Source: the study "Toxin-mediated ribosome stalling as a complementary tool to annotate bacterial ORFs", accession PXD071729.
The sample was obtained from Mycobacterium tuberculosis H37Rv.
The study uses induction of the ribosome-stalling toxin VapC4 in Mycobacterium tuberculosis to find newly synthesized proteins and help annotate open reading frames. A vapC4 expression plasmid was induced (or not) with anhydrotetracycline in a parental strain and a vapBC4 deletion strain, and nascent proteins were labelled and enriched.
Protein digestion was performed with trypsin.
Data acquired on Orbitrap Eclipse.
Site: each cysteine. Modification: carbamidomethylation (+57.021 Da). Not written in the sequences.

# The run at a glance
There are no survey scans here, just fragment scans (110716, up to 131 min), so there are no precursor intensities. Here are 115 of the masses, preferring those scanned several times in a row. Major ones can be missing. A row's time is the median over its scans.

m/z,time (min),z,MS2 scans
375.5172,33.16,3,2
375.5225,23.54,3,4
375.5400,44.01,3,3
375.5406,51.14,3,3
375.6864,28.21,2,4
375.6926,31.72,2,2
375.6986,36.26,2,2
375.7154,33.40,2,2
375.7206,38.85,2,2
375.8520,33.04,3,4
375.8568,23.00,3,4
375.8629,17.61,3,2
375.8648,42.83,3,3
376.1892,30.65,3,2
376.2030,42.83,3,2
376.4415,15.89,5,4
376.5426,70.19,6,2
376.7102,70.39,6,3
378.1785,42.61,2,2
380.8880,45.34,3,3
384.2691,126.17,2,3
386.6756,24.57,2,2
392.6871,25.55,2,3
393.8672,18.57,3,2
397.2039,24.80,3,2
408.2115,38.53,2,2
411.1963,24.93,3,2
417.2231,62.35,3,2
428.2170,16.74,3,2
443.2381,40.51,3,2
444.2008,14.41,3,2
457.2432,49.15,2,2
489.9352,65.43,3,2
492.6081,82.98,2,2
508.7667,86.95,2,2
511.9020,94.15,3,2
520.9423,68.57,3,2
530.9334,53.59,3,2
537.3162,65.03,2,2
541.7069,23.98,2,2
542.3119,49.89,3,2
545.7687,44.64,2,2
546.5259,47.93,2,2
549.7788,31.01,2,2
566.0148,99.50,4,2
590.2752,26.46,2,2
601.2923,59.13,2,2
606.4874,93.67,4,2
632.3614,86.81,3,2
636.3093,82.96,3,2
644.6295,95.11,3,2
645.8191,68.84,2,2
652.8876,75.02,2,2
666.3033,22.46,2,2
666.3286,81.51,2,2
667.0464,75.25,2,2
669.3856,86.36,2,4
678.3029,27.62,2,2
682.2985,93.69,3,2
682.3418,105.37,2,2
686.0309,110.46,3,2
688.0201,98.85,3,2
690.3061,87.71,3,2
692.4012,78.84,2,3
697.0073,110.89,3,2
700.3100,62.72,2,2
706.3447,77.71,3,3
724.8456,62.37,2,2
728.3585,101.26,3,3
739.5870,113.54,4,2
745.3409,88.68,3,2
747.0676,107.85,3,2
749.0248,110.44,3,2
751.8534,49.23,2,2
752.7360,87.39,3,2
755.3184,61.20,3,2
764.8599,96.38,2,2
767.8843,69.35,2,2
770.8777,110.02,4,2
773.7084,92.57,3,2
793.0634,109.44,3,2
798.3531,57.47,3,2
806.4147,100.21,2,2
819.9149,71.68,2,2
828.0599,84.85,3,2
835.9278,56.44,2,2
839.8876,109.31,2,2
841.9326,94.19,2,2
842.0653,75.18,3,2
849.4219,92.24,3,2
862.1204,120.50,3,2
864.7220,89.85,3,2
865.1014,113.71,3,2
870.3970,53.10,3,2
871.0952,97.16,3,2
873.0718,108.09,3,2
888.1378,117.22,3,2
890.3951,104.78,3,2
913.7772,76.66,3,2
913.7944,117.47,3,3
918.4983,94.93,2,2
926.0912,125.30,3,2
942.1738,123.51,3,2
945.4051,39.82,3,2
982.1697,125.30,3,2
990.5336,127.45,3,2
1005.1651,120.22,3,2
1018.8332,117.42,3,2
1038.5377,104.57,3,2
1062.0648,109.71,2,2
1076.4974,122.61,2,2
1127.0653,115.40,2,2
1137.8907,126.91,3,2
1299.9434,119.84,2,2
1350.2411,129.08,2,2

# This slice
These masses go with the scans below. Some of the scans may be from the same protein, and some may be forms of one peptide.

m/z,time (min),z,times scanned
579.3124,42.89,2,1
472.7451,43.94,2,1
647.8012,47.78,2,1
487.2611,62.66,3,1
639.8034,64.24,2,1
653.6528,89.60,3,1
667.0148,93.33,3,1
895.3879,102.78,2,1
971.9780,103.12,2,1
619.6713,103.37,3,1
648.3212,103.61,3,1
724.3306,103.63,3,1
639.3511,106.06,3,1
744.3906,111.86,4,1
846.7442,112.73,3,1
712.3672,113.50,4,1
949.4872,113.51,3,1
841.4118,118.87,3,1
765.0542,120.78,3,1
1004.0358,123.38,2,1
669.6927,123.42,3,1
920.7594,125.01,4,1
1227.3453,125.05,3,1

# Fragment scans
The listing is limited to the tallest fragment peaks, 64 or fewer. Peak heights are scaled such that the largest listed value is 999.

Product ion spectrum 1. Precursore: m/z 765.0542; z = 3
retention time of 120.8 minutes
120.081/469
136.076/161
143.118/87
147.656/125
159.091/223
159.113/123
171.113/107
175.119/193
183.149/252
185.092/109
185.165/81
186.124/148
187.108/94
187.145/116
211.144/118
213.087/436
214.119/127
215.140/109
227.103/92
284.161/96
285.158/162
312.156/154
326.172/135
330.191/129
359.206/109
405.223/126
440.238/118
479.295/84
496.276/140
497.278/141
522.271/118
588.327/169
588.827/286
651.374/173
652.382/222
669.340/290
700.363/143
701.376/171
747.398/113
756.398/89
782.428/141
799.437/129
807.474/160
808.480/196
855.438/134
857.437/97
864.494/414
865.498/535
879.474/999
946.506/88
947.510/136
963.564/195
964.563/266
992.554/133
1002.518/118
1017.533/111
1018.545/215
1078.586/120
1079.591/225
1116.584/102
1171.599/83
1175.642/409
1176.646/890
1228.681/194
Ion assignments: 175.119: y1; 359.206: y3; 522.271: y4; 669.340: y5; 879.474: y7; 440.238: y7^2; 992.554: y8; 214.119: b2; 285.158: b3; 782.428: b8; 326.172: y5-H2O^2; 186.124: a2; 120.081: immonium F; 136.076: immonium Y; 159.091: immonium W
Likeliest peptide: NVALAAEICDGWLPIFYSPR as its M+1 isotope (prob. 90%)
Source protein: Putative coenzyme F420-dependent oxidoreductase Rv3520c (Rv3520c, O53565)

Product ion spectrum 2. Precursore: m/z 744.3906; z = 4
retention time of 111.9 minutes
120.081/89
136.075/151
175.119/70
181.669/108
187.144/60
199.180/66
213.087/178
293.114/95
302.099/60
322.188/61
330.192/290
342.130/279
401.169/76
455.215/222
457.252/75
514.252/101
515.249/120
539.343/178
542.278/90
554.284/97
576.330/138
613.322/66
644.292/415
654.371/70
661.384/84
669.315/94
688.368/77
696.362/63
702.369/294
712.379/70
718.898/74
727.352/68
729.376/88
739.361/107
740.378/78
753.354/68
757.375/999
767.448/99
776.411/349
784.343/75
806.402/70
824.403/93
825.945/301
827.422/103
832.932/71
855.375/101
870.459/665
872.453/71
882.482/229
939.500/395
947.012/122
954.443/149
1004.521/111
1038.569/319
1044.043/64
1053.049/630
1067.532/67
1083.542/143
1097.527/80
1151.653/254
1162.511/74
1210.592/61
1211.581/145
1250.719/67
Ion assignments: 539.343: y4; 654.371: y5; 767.448: y6; 882.482: y7; 939.500: y8; 1038.569: y9; 1151.653: y10; 576.330: y10^2; 1250.719: y11; 661.384: y12^2; 718.898: y13^2; 776.411: y14^2; 825.945: y15^2; 947.012: y17^2; 1004.521: y18^2; 1053.049: y19^2; 702.369: y19^3; 515.249: b5; 644.292: b6; 757.375: b7; 870.459: b8; 1211.581: b11; 712.379: b13^2; 1044.043: y19-H2O^2; 739.361: b7-H2O; 729.376: a7; 213.087: PD internal; 302.099: DDA internal; 342.130: PDE internal; 401.169: EAAE internal; 455.215: IPDE internal; 554.284: PDELV internal
Likeliest peptide: KDEAAEIIPDELVDDAVIVGDIDHVRK (prob. 99%)
Source protein: Putative coenzyme F420-dependent oxidoreductase Rv3520c (Rv3520c, O53565)

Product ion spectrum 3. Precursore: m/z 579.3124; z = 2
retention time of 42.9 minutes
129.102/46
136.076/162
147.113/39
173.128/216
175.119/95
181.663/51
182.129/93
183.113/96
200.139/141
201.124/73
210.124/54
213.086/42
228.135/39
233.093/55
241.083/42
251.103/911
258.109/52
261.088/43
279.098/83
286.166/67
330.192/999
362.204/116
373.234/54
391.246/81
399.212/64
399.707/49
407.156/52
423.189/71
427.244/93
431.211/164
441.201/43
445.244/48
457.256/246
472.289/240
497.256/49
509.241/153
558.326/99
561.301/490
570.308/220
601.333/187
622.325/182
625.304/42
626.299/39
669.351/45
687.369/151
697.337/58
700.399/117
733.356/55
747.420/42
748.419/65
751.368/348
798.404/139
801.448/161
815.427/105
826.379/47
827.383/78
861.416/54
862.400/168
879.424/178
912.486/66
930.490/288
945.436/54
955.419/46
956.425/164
Ion assignments: 175.119: y1; 472.289: y4; 601.333: y5; 700.399: y6; 801.448: y7; 930.490: y8; 228.135: b2; 912.486: y8-H2O; 210.124: b2-H2O; 441.201: b4-NH3; 200.139: a2; 570.308: parent-H2O^2
Likeliest peptide: QVETVEPTVR (prob. 99%)
Source protein: Cytochrome P450 130 (cyp130, P9WPN5)
Further peaks fit a co-eluting peptide: DYQELM(ox)NTK (2+, m/z 579.26): 147.113: y1; 279.098: b2; 362.204: y3; 407.156: b3; 509.241: y4; 622.325: y5; 751.368: y6; 879.424: y7

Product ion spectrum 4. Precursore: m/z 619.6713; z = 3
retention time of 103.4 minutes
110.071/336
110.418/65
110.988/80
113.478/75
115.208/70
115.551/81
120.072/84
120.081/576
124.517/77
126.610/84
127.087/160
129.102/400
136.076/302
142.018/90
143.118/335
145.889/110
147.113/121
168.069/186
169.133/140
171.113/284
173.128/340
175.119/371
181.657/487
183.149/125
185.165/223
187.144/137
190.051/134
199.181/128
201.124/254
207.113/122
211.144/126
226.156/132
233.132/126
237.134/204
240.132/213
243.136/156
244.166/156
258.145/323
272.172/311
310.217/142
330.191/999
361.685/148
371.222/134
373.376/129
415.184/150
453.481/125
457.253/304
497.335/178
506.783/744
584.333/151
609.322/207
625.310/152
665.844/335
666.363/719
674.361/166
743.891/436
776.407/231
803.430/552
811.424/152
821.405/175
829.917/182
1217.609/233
Ion assignments: 175.119: y1; 272.172: y2; 666.363: y6; 803.430: y7; 1217.609: y11; 665.844: y12^2; 743.891: y14^2; 171.113: b2; 258.145: b3; 371.222: b4; 240.132: b3-H2O; 143.118: a2; 415.184: LDAD internal; 110.071: immonium H
Likeliest peptide: GLSIGVLDADIHGHSIPR (prob. 99%)
Source protein: Iron-sulfur cluster carrier protein (mrp, P9WJN7)

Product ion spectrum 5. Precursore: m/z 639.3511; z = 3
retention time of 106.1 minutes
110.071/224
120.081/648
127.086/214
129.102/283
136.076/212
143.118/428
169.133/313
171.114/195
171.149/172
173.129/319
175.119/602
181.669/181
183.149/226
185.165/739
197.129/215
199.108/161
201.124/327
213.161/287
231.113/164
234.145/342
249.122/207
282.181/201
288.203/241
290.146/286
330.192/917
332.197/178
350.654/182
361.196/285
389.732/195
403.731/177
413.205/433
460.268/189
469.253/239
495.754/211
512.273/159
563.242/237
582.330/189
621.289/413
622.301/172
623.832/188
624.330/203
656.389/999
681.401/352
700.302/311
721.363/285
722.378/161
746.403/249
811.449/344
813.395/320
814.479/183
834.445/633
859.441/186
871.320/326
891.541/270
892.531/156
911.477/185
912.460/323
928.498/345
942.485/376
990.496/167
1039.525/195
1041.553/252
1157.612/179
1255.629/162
Ion assignments: 175.119: y1; 361.196: y2; 460.268: y3; 656.389: y5; 928.498: y8; 1157.612: y10; 213.161: b2; 911.477: y8-NH3; 1039.525: y9-NH3; 282.181: b3-H2O; 185.165: a2; 120.081: immonium F
Likeliest peptide: VISIAQFTQGNTPVVWR (prob. 90%)
Source protein: Iron-sulfur cluster carrier protein (mrp, P9WJN7)

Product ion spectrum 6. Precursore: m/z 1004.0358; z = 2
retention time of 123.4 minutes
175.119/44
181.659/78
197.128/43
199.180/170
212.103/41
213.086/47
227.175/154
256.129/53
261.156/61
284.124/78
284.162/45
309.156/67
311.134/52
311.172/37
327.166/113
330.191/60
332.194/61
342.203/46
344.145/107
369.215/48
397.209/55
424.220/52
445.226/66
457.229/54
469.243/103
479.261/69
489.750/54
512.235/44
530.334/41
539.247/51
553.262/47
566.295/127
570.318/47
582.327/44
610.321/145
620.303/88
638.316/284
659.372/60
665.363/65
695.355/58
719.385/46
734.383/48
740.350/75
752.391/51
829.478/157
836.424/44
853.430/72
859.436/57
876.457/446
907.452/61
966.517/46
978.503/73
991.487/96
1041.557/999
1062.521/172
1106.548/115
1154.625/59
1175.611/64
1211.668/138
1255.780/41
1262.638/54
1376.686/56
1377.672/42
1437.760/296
Ion assignments: 175.119: y1; 530.334: y4; 659.372: y5; 829.478: y7; 1041.557: y9; 1154.625: y10; 1211.668: y11; 1437.760: y13; 719.385: y13^2; 227.175: b2; 570.318: b5; 853.430: b8; 966.517: b9; 199.180: a2; 284.124: PEG internal; 342.203: LLD internal; 344.145: LDD internal; 397.209: PEGI internal; 457.229: LLDD internal; 512.235: PDAVE internal
Likeliest peptide: LLLDDPEGIPDAVEELLR (prob. 99%)
Source protein: Cytochrome P450 130 (cyp130, P9WPN5)

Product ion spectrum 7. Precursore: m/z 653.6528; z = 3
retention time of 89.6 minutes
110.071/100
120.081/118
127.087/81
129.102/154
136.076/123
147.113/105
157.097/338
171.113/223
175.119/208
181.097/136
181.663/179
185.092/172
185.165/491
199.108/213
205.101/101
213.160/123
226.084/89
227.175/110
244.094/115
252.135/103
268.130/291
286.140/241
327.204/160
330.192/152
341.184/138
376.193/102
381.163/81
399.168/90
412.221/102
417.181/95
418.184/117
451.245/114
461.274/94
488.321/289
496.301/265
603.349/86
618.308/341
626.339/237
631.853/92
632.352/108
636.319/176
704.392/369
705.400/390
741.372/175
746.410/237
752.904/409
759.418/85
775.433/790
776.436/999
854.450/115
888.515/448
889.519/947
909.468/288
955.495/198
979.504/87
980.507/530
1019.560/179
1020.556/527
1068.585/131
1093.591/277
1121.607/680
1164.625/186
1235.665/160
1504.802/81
Ion assignments: 175.119: y1; 376.193: y4; 626.339: y6; 741.372: y7; 854.450: y8; 955.495: y9; 1068.585: y10; 199.108: b2; 1121.607: y11-H2O; 181.097: b2-H2O; 171.113: a2; 110.071: immonium H
Likeliest peptide: TPTACAM(ox)AALTLDHLSGGR (prob. 90%)
Source protein: Putative coenzyme F420-dependent oxidoreductase Rv3520c (Rv3520c, O53565)
Further peaks fit a co-eluting peptide: IVNEPTAAALAYGLDKGEK (3+, m/z 654.02): 147.113: y1; 213.160: b2; 327.204: b3; 461.274: y4; 746.410: y7; 909.468: y8; 980.507: y9; 1093.591: y10; 1164.625: y11; 1235.665: y12; 1504.802: y15

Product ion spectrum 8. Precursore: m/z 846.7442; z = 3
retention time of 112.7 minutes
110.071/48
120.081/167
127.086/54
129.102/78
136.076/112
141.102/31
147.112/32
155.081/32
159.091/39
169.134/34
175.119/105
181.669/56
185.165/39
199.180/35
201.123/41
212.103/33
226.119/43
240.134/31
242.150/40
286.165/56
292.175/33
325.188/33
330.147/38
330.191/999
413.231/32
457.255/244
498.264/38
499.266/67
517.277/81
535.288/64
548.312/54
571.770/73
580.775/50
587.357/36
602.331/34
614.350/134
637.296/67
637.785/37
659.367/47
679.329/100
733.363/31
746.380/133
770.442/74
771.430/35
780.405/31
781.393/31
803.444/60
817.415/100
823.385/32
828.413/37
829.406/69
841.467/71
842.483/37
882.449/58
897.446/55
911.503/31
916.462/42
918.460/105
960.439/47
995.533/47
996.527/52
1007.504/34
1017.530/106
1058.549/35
Ion assignments: 175.119: y1; 602.331: y5; 746.380: y7; 817.415: y8; 918.460: y9; 1017.530: y10; 781.393: y15-NH3^2; 212.103: b2-CH4SO; 159.091: immonium W
Likeliest peptide: QM(ox)AVWEAAGVTMMVVTAGSAEQVR (prob. 45%); else QMAVWEAAGVTMM(ox)VVTAGSAEQVR (prob. 25%); else QMAVWEAAGVTM(ox)MVVTAGSAEQVR (prob. 25%)
These differ only in where the modification sits.
Source protein: Putative coenzyme F420-dependent oxidoreductase Rv3520c (Rv3520c, O53565)

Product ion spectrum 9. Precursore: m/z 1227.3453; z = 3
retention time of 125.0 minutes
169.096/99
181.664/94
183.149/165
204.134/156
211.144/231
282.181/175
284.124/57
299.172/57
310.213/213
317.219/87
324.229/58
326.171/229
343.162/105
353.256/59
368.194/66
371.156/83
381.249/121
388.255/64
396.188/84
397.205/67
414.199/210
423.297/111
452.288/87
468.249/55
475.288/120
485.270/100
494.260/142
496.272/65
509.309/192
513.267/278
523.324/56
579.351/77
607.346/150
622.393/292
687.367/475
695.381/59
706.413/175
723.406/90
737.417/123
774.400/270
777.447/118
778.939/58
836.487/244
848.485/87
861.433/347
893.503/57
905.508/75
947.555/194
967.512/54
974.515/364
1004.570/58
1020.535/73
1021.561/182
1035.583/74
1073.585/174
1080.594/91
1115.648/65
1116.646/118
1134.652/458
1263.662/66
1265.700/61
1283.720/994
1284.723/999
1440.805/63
Ion assignments: 204.134: y2; 317.219: y3; 388.255: y4; 475.288: y5; 687.367: y7; 774.400: y8; 861.433: y9; 974.515: y10; 1073.585: y11; 1283.720: y13; 299.172: b4; 414.199: b5; 513.267: b6; 723.406: b8; 836.487: b9; 893.503: b10; 1021.561: b11; 1134.652: b12; 1265.700: y13-H2O; 396.188: b5-H2O; 1116.646: b12-H2O; 485.270: a6; 169.096: PA internal; 183.149: PL-CO internal; 211.144: PL internal; 282.181: PAL internal; 284.124: DPA internal; 310.213: VPL internal; 324.229: PLL internal; 326.171: PLD internal; 343.162: VGAD internal; 371.156: PDSA internal; 381.249: PLLG internal; 423.297: VPLL internal; 452.288: QIPL internal; 494.260: PLDPA internal; 509.309: PLLGQ internal; 523.324: PALVAA internal; 607.346: PLDPAL internal; 622.393: PLLGQI internal; 1284.723: y13 iso1
Likeliest peptide: AVGADVPLLGQIPLDPALVAAGDSGVPLVLSSPDSAIGK (prob. 90%)
Source protein: Iron-sulfur cluster carrier protein (mrp, P9WJN7)

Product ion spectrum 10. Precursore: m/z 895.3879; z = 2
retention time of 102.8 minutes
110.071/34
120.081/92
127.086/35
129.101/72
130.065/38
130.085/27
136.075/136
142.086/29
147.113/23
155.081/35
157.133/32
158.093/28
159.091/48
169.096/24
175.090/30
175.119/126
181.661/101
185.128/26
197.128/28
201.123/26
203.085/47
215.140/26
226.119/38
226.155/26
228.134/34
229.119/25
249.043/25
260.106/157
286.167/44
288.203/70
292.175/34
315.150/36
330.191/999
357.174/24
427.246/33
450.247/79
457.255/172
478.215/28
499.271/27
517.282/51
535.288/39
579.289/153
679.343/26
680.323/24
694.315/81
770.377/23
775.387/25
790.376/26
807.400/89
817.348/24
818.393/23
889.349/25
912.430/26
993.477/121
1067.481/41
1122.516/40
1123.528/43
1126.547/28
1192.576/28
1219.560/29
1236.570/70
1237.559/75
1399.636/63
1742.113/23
Ion assignments: 175.119: y1; 450.247: y4; 579.289: y5; 694.315: y6; 807.400: y7; 993.477: y8; 1122.516: y9; 1236.570: y10; 1399.636: y11; 203.085: b2; 260.106: b3; 158.093: y1-NH3; 790.376: y7-NH3; 175.090: a2; 120.081: immonium F; 136.075: immonium Y; 159.091: immonium W; 1123.528: y9 iso1
Likeliest peptide: MAGMYNEWLDEGFAR (prob. 99%)
Source protein: Putative coenzyme F420-dependent oxidoreductase Rv3520c (Rv3520c, O53565)

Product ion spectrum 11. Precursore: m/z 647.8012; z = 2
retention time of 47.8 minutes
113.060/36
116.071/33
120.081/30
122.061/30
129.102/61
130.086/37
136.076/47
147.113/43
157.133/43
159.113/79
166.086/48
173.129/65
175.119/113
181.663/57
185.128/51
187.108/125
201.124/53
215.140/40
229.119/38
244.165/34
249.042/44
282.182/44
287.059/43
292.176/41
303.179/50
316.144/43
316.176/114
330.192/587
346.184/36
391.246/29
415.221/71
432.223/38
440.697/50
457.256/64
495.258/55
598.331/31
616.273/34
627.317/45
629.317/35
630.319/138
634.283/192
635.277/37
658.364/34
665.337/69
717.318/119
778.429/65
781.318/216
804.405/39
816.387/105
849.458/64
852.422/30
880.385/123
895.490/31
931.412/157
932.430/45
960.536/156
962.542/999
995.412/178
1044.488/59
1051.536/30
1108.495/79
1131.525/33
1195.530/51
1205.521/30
Ion assignments: 175.119: y1; 303.179: y2; 432.223: y3; 634.283: y5; 781.318: y6; 880.385: y7; 440.697: y7^2; 995.412: y8; 1108.495: y9; 1195.530: y10; 187.108: b2; 415.221: b4; 616.273: y5-H2O; 717.318: y6-CH4SO; 816.387: y7-CH4SO; 931.412: y8-CH4SO; 1131.525: y10-CH4SO; 282.182: b3-H2O; 159.113: a2
Likeliest peptide: VSLDVM(ox)SDEQR (prob. 99%)
Source protein: Iron-sulfur cluster carrier protein (mrp, P9WJN7)

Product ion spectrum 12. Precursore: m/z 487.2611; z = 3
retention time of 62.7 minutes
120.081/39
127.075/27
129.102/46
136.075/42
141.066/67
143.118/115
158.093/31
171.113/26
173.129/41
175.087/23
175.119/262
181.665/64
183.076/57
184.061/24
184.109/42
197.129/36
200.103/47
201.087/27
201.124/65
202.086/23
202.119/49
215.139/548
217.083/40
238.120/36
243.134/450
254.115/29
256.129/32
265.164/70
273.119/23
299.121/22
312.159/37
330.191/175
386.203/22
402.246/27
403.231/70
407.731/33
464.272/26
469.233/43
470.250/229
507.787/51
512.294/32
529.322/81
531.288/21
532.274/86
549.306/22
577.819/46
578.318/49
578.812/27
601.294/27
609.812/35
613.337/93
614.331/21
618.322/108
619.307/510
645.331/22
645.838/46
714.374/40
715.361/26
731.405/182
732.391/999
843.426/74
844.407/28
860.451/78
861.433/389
Ion assignments: 175.119: y1; 529.322: y4; 265.164: y4^2; 407.731: y7^2; 464.272: y8^2; 507.787: y9^2; 609.812: y11^2; 645.331: y12^2; 171.113: b2; 158.093: y1-NH3; 512.294: y4-NH3; 577.819: y11-CH4SO^2; 613.337: y12-CH4SO^2; 143.118: a2; 578.318: y11-CH4SO^2 iso1
Likeliest peptide: GLAGM(ox)SLGLDPTRR (prob. 90%)
Source protein: Iron-sulfur cluster carrier protein (mrp, P9WJN7)

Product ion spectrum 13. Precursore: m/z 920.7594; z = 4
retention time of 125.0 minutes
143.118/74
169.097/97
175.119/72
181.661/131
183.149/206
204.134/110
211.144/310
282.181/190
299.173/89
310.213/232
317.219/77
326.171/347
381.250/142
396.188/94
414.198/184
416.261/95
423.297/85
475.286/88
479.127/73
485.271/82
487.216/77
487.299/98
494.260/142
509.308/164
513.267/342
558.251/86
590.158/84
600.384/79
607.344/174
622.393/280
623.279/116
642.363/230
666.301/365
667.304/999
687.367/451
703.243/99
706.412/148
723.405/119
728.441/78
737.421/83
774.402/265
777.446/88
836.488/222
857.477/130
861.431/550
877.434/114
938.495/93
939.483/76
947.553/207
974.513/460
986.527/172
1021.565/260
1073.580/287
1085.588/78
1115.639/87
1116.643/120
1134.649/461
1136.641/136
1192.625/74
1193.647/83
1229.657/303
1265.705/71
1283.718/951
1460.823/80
The same neutral mass as scan 9, at another charge and at about the same time. Shared peaks include that scan's y3, y5, y7, y8, y9, y10, y11 and y13.
Ion assignments: 204.134: y2; 317.219: y3; 475.286: y5; 687.367: y7; 774.402: y8; 861.431: y9; 974.513: y10; 1073.580: y11; 1283.718: y13; 642.363: y13^2; 299.173: b4; 414.198: b5; 513.267: b6; 723.405: b8; 836.488: b9; 1021.565: b11; 1134.649: b12; 1265.705: y13-H2O; 396.188: b5-H2O; 1116.643: b12-H2O; 143.118: a2; 485.271: a6; 169.097: PA internal; 183.149: PL-CO internal; 211.144: PL internal; 282.181: PAL internal; 310.213: VPL internal; 326.171: PLD internal; 381.250: PLLG internal; 423.297: VPLL internal; 494.260: PLDPA internal; 509.308: PLLGQ internal; 607.344: PLDPAL internal; 622.393: PLLGQI internal
Likeliest peptide: AVGADVPLLGQIPLDPALVAAGDSGVPLVLSSPDSAIGK (prob. 90%)
Source protein: Iron-sulfur cluster carrier protein (mrp, P9WJN7)

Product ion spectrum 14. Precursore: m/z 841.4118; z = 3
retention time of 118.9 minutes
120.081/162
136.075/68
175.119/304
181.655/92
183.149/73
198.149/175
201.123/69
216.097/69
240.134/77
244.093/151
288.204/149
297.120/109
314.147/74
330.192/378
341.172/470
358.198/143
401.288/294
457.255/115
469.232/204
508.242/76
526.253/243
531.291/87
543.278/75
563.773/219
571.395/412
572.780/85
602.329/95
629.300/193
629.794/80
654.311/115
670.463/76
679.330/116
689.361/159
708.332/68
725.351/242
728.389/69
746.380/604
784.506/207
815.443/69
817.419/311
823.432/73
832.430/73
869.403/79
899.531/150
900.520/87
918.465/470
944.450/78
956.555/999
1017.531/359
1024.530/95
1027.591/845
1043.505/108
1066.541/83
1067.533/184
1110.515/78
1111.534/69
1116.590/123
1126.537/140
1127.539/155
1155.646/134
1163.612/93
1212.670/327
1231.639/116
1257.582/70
Ion assignments: 175.119: y1; 531.291: y4; 602.329: y5; 689.361: y6; 746.380: y7; 817.419: y8; 918.465: y9; 1017.531: y10; 1116.590: y11; 1043.505: b10; 869.403: b8-H2O; 1126.537: b11-H2O; 1127.539: b11-NH3; 1257.582: b12-H2O; 216.097: AGS internal
Likeliest peptide: QMAVWEAAGVTMMVVTAGSAEQVR (prob. 90%)
Source protein: Putative coenzyme F420-dependent oxidoreductase Rv3520c (Rv3520c, O53565)

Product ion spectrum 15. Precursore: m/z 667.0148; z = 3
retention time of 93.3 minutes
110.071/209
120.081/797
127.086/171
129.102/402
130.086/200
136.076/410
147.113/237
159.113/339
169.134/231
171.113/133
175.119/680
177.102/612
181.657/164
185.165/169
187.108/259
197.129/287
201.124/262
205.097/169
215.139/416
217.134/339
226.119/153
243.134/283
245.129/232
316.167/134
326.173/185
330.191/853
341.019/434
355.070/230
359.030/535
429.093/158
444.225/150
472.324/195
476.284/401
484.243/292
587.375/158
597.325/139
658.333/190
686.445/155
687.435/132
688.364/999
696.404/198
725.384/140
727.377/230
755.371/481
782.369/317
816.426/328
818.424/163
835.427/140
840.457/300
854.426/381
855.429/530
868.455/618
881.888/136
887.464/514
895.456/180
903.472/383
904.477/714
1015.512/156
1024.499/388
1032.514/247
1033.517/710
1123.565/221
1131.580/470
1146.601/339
Ion assignments: 175.119: y1; 476.284: y4; 688.364: y6; 816.426: y7; 887.464: y8; 1131.580: y10; 755.371: b7; 868.455: b8; 727.377: a7; 840.457: a8; 316.167: PFA internal; 326.173: EPV internal; 444.225: PFAQ internal; 120.081: immonium F
Likeliest peptide: GDTREPVIPFAQPDSLTR (prob. 90%)
Source protein: Iron-sulfur cluster carrier protein (mrp, P9WJN7)
Further peaks fit a co-eluting peptide: ELTTEIDNNIEQISSYK (3+, m/z 666.33): 147.113: y1; 243.134: b2; 484.243: y4; 597.325: y5; 725.384: y6; 854.426: y7

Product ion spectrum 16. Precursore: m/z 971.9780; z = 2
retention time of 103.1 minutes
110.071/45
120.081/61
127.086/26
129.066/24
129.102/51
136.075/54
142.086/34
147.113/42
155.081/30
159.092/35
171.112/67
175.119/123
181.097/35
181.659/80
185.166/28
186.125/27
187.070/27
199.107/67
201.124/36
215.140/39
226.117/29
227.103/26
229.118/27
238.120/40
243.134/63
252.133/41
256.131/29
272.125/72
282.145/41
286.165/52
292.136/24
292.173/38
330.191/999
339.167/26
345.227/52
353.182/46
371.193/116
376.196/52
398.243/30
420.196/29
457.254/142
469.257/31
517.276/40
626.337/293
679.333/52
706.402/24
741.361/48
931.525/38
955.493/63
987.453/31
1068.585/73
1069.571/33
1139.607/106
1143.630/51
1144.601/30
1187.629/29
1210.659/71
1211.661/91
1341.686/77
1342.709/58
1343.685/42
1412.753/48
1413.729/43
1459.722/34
Relative to scan 7, the neutral mass is about 16.00 Da lighter. Shared peaks include that scan's b2, y1, y4, y6, y7, y9 and y10.
Ion assignments: 175.119: y1; 376.196: y4; 626.337: y6; 741.361: y7; 955.493: y9; 1068.585: y10; 1139.607: y11; 1210.659: y12; 1341.686: y13; 1412.753: y14; 199.107: b2; 371.193: b4; 181.097: b2-H2O; 282.145: b3-H2O; 353.182: b4-H2O; 171.112: a2; 110.071: immonium H; 1211.661: y12 iso1
Likeliest peptide: TPTACAMAALTLDHLSGGR (prob. 99%)
Source protein: Putative coenzyme F420-dependent oxidoreductase Rv3520c (Rv3520c, O53565)

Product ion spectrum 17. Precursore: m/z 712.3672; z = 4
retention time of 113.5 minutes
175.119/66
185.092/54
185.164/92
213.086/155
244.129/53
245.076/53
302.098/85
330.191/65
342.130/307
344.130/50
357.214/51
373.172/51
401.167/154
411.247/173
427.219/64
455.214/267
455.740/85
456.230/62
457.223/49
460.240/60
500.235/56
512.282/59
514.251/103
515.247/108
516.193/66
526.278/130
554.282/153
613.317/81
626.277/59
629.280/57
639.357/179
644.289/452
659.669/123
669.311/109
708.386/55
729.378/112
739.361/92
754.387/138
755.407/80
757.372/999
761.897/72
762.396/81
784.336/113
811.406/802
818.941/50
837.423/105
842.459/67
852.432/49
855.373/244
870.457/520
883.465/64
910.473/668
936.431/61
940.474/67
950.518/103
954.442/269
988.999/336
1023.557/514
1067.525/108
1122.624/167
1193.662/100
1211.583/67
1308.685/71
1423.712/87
Compared with scan 2, this peptide measures about 128.09 Da lighter. Recurring here: scan 2's b5, b6, b7, b8 and b11. Moved by the same mass: scan 2's y4 to 411.247 (y3 here), y5 to 526.278 (y4 here), y6 to 639.357 (y5 here), y7 to 754.387 (y6 here), y8 to 811.406 (y7 here).
Ion assignments: 175.119: y1; 411.247: y3; 526.278: y4; 639.357: y5; 754.387: y6; 811.406: y7; 910.473: y8; 455.740: y8^2; 1023.557: y9; 512.282: y9^2; 1122.624: y10; 1193.662: y11; 1308.685: y12; 761.897: y14^2; 940.474: y17^2; 988.999: y18^2; 659.669: y18^3; 244.129: b2; 373.172: b3; 515.247: b5; 644.289: b6; 757.372: b7; 870.457: b8; 1211.583: b11; 626.277: b6-H2O; 739.361: b7-H2O; 427.219: b8-NH3^2; 729.378: a7; 842.459: a8; 185.092: PD-CO internal; 213.086: PD internal; 245.076: DE internal; 302.098: DDA internal; 342.130: PDE internal; 401.167: EAAE internal; 455.214: IPDE internal; 554.282: PDELV internal; 669.311: PDELVD internal; 762.396: y14^2 iso1
Likeliest peptide: KDEAAEIIPDELVDDAVIVGDIDHVR (prob. 99%)
Source protein: Putative coenzyme F420-dependent oxidoreductase Rv3520c (Rv3520c, O53565)

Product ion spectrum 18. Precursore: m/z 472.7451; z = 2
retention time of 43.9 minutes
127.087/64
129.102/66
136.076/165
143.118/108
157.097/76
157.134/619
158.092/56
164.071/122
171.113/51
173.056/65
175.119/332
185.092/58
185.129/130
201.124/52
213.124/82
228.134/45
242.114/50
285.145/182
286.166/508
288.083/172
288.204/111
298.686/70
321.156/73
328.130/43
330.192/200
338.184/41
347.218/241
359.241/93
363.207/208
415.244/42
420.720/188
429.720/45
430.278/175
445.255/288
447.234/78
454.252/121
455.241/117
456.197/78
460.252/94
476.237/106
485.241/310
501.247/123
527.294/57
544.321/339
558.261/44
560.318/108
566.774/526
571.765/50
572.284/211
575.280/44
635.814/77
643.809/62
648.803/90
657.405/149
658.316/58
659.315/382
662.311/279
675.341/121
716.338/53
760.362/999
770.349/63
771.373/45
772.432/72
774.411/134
Ion assignments: 175.119: y1; 288.204: y2; 359.241: y3; 430.278: y4; 544.321: y5; 657.405: y6; 772.432: y7; 173.056: b2; 288.083: b3; 158.092: y1-NH3; 527.294: y5-NH3
Likeliest peptide: DGDLNAAIR (prob. 99%)
Source protein: Iron-sulfur cluster carrier protein (mrp, P9WJN7)
Further peaks fit a co-eluting peptide: AVVDLGSQR (2+, m/z 472.76): 171.113: b2; 447.234: y4; 560.318: y5; 675.341: y6; 774.411: y7

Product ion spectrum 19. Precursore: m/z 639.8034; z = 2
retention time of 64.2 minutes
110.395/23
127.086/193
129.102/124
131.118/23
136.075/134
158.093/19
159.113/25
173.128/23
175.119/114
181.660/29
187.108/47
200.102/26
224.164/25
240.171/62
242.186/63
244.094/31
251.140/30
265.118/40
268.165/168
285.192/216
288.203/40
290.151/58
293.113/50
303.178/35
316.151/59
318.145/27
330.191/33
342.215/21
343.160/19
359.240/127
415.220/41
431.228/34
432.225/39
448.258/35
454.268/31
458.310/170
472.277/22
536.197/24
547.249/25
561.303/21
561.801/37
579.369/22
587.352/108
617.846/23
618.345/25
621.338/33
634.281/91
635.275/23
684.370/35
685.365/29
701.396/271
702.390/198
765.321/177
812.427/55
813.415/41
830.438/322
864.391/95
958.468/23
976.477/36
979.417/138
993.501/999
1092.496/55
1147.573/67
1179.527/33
Relative to scan 11, this peptide measures about 16.00 Da lighter. Recurring here: scan 11's b2, b4, y1, y2, y3 and y5. Moved by the same mass: that scan's y6 to 765.321, y7 to 864.391, y8 to 979.417, y9 to 1092.496, y10 to 1179.527.
Ion assignments: 175.119: y1; 303.178: y2; 432.225: y3; 547.249: y4; 634.281: y5; 765.321: y6; 864.391: y7; 979.417: y8; 1092.496: y9; 1179.527: y10; 187.108: b2; 415.220: b4; 158.093: y1-NH3; 159.113: a2
Likeliest peptide: VSLDVMSDEQR (prob. 99%)
Source protein: Iron-sulfur cluster carrier protein (mrp, P9WJN7)

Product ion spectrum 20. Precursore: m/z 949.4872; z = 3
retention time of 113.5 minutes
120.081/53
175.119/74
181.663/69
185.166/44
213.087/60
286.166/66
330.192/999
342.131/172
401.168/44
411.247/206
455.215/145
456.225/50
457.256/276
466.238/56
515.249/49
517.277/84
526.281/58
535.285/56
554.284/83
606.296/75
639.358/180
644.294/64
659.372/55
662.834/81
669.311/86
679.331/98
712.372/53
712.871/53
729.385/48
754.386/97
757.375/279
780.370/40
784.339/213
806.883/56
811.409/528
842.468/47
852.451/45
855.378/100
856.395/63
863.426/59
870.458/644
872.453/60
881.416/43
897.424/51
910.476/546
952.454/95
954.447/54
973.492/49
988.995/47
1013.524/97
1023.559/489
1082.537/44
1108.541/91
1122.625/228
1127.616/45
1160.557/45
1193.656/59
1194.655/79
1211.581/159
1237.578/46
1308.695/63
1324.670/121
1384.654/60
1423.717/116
Same neutral mass as scan 17, at another charge and at about the same time. The peaks in common include scan 17's y6, y7, y8, y9, y10, y11, y12 and y18^2.
Ion assignments: 175.119: y1; 411.247: y3; 526.281: y4; 639.358: y5; 754.386: y6; 811.409: y7; 910.476: y8; 1023.559: y9; 1122.625: y10; 1193.656: y11; 1308.695: y12; 988.995: y18^2; 515.249: b5; 644.294: b6; 757.375: b7; 870.458: b8; 1082.537: b10; 1211.581: b11; 606.296: b11^2; 1324.670: b12; 662.834: b12^2; 1423.717: b13; 712.372: b13^2; 852.451: b8-H2O; 842.468: a8; 213.087: PD internal; 342.131: PDE internal; 401.168: EAAE internal; 455.215: IPDE internal; 554.284: PDELV internal; 669.311: PDELVD internal; 712.871: b13^2 iso1; 1194.655: y11 iso1
Likeliest peptide: KDEAAEIIPDELVDDAVIVGDIDHVR (prob. 99%)
Source protein: Putative coenzyme F420-dependent oxidoreductase Rv3520c (Rv3520c, O53565)
Further peaks fit a co-eluting peptide: GMLTLFEGVATGAADGYAR (2+, m/z 950.47): 780.370: y8; 881.416: y9; 952.454: y10; 1108.541: y12; 1237.578: y13; 1384.654: y14

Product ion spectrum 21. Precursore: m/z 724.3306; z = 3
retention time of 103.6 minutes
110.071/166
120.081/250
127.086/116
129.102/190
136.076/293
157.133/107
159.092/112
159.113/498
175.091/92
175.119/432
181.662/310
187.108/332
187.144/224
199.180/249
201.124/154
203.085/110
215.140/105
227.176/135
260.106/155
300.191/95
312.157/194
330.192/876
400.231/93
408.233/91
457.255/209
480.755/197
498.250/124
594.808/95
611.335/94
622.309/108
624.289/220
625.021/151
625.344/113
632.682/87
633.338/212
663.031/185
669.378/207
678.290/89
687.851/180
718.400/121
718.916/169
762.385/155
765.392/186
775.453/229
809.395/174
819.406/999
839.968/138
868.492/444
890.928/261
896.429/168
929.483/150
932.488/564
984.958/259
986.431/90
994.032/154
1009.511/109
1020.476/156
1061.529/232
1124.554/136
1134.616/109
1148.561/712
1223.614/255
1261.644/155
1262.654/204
Against scan 10, the neutral mass is about 381.21 Da heavier. Shared peaks include that scan's b2, b3 and y1.
Ion assignments: 175.119: y1; 400.231: y4; 480.755: y9^2; 594.808: y11^2; 687.851: y12^2; 809.395: y14^2; 890.928: y15^2; 984.958: y17^2; 1020.476: y18^2; 203.085: b2; 260.106: b3; 175.091: a2; 120.081: immonium F; 136.076: immonium Y; 159.092: immonium W
Likeliest peptide: MAGMYNEWLDEGFARPGAR (prob. 99%)
Source protein: Putative coenzyme F420-dependent oxidoreductase Rv3520c (Rv3520c, O53565)
Further peaks fit a co-eluting peptide: SVLSELGEMEVVR (2+, m/z 724.38): 187.108: b2; 300.191: b3; 633.338: y5; 762.385: y6; 819.406: y7; 932.488: y8; 1061.529: y9; 1148.561: y10; 1261.644: y11

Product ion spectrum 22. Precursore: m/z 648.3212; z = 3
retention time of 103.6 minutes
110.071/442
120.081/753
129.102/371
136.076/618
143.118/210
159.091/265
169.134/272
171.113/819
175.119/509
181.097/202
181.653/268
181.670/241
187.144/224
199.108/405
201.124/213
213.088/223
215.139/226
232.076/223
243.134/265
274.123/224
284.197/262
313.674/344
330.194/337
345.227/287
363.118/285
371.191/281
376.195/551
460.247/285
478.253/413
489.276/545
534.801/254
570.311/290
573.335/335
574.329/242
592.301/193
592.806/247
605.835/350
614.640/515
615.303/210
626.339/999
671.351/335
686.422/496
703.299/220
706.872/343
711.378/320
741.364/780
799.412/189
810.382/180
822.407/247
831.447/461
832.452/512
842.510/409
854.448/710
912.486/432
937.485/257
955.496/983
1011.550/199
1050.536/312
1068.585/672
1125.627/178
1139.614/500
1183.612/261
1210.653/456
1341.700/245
The same neutral mass as scan 16, at another charge and at about the same time. Shared peaks include scan 16's y4, y6, y7, y9, y10, y11, y12 and y13.
Ion assignments: 175.119: y1; 376.195: y4; 489.276: y5; 626.339: y6; 313.674: y6^2; 741.364: y7; 854.448: y8; 955.496: y9; 478.253: y9^2; 1068.585: y10; 534.801: y10^2; 1139.614: y11; 570.311: y11^2; 1210.653: y12; 605.835: y12^2; 1341.700: y13; 671.351: y13^2; 706.872: y14^2; 822.407: y16^2; 614.640: y18^3; 199.108: b2; 371.191: b4; 937.485: y9-H2O; 181.097: b2-H2O; 171.113: a2; 187.144: LT-CO internal; 201.124: LS internal; 215.139: LT internal; 232.076: AC internal; 274.123: AMA internal; 363.118: CAM internal; 110.071: immonium H
Likeliest peptide: TPTACAMAALTLDHLSGGR (prob. 99%)
Source protein: Putative coenzyme F420-dependent oxidoreductase Rv3520c (Rv3520c, O53565)
Further peaks fit a co-eluting peptide: LEVWDSPNSAGVIIDAVR (3+, m/z 647.67): 243.134: b2; 345.227: y3; 573.335: y5; 686.422: y6; 842.510: y8

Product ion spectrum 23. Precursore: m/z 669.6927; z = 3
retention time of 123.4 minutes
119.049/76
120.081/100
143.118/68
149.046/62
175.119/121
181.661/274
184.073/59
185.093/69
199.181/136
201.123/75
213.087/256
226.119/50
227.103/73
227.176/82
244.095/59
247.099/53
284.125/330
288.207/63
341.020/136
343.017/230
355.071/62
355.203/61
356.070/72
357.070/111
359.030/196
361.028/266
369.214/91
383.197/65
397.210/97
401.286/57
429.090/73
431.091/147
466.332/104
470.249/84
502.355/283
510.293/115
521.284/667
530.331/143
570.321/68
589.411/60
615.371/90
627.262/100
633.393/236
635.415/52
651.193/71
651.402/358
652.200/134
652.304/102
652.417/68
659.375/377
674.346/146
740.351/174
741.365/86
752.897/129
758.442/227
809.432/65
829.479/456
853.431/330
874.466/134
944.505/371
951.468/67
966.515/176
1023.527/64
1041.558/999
Same neutral mass as scan 6, at another charge and at about the same time. The peaks in common include scan 6's b2, b8, b9, y1, y4, y5, y7 and y9.
Ion assignments: 175.119: y1; 288.207: y2; 401.286: y3; 530.331: y4; 659.375: y5; 758.442: y6; 829.479: y7; 944.505: y8; 1041.558: y9; 521.284: y9^2; 227.176: b2; 853.431: b8; 966.515: b9; 199.181: a2; 185.093: DP-CO internal; 213.087: DP internal; 227.103: PE internal; 284.125: PEG internal; 397.210: PEGI internal
Likeliest peptide: LLLDDPEGIPDAVEELLR (prob. 99%)
Source protein: Cytochrome P450 130 (cyp130, P9WPN5)

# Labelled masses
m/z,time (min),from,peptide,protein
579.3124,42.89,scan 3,QVETVEPTVR,cyp130
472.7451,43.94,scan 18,DGDLNAAIR,mrp
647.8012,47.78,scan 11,VSLDVM(ox)SDEQR,mrp
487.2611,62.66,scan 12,GLAGM(ox)SLGLDPTRR,mrp
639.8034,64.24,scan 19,VSLDVMSDEQR,mrp
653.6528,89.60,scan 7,TPTACAM(ox)AALTLDHLSGGR,Rv3520c
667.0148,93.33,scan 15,GDTREPVIPFAQPDSLTR,mrp
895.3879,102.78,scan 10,MAGMYNEWLDEGFAR,Rv3520c
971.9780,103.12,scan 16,TPTACAMAALTLDHLSGGR,Rv3520c
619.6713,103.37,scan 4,GLSIGVLDADIHGHSIPR,mrp
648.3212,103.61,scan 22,TPTACAMAALTLDHLSGGR,Rv3520c
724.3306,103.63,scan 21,MAGMYNEWLDEGFARPGAR,Rv3520c
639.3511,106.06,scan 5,VISIAQFTQGNTPVVWR,mrp
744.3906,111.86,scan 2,KDEAAEIIPDELVDDAVIVGDIDHVRK,Rv3520c
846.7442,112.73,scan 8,QM(ox)AVWEAAGVTMMVVTAGSAEQVR (site uncertain),Rv3520c
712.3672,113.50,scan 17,KDEAAEIIPDELVDDAVIVGDIDHVR,Rv3520c
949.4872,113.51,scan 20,KDEAAEIIPDELVDDAVIVGDIDHVR,Rv3520c
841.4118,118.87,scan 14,QMAVWEAAGVTMMVVTAGSAEQVR,Rv3520c
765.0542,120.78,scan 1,NVALAAEICDGWLPIFYSPR as its M+1 isotope,Rv3520c
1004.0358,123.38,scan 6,LLLDDPEGIPDAVEELLR,cyp130
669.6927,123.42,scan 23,LLLDDPEGIPDAVEELLR,cyp130
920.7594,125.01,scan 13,AVGADVPLLGQIPLDPALVAAGDSGVPLVLSSPDSAIGK,mrp
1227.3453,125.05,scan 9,AVGADVPLLGQIPLDPALVAAGDSGVPLVLSSPDSAIGK,mrp

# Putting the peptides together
- Scans 1, 2, 7, 8, 10, 14, 16, 17, 20, 21 and 22: 7 peptides of Putative coenzyme F420-dependent oxidoreductase Rv3520c (Rv3520c, O53565). These scans cover residues 74-92, 182-220 and 291-341 of its 347 residues.
- Scans 3, 6 and 23: 2 peptides of Cytochrome P450 130 (cyp130, P9WPN5). These scans cover residues 112-121 and 268-285 of its 405 residues.
- Scans 4, 5, 9, 11, 12, 13, 15, 18 and 19: 7 peptides of Iron-sulfur cluster carrier protein (mrp, P9WJN7). These scans cover residues 6-14, 82-92, 101-118, 146-163, 188-204, 315-353 and 368-381 of its 381 residues.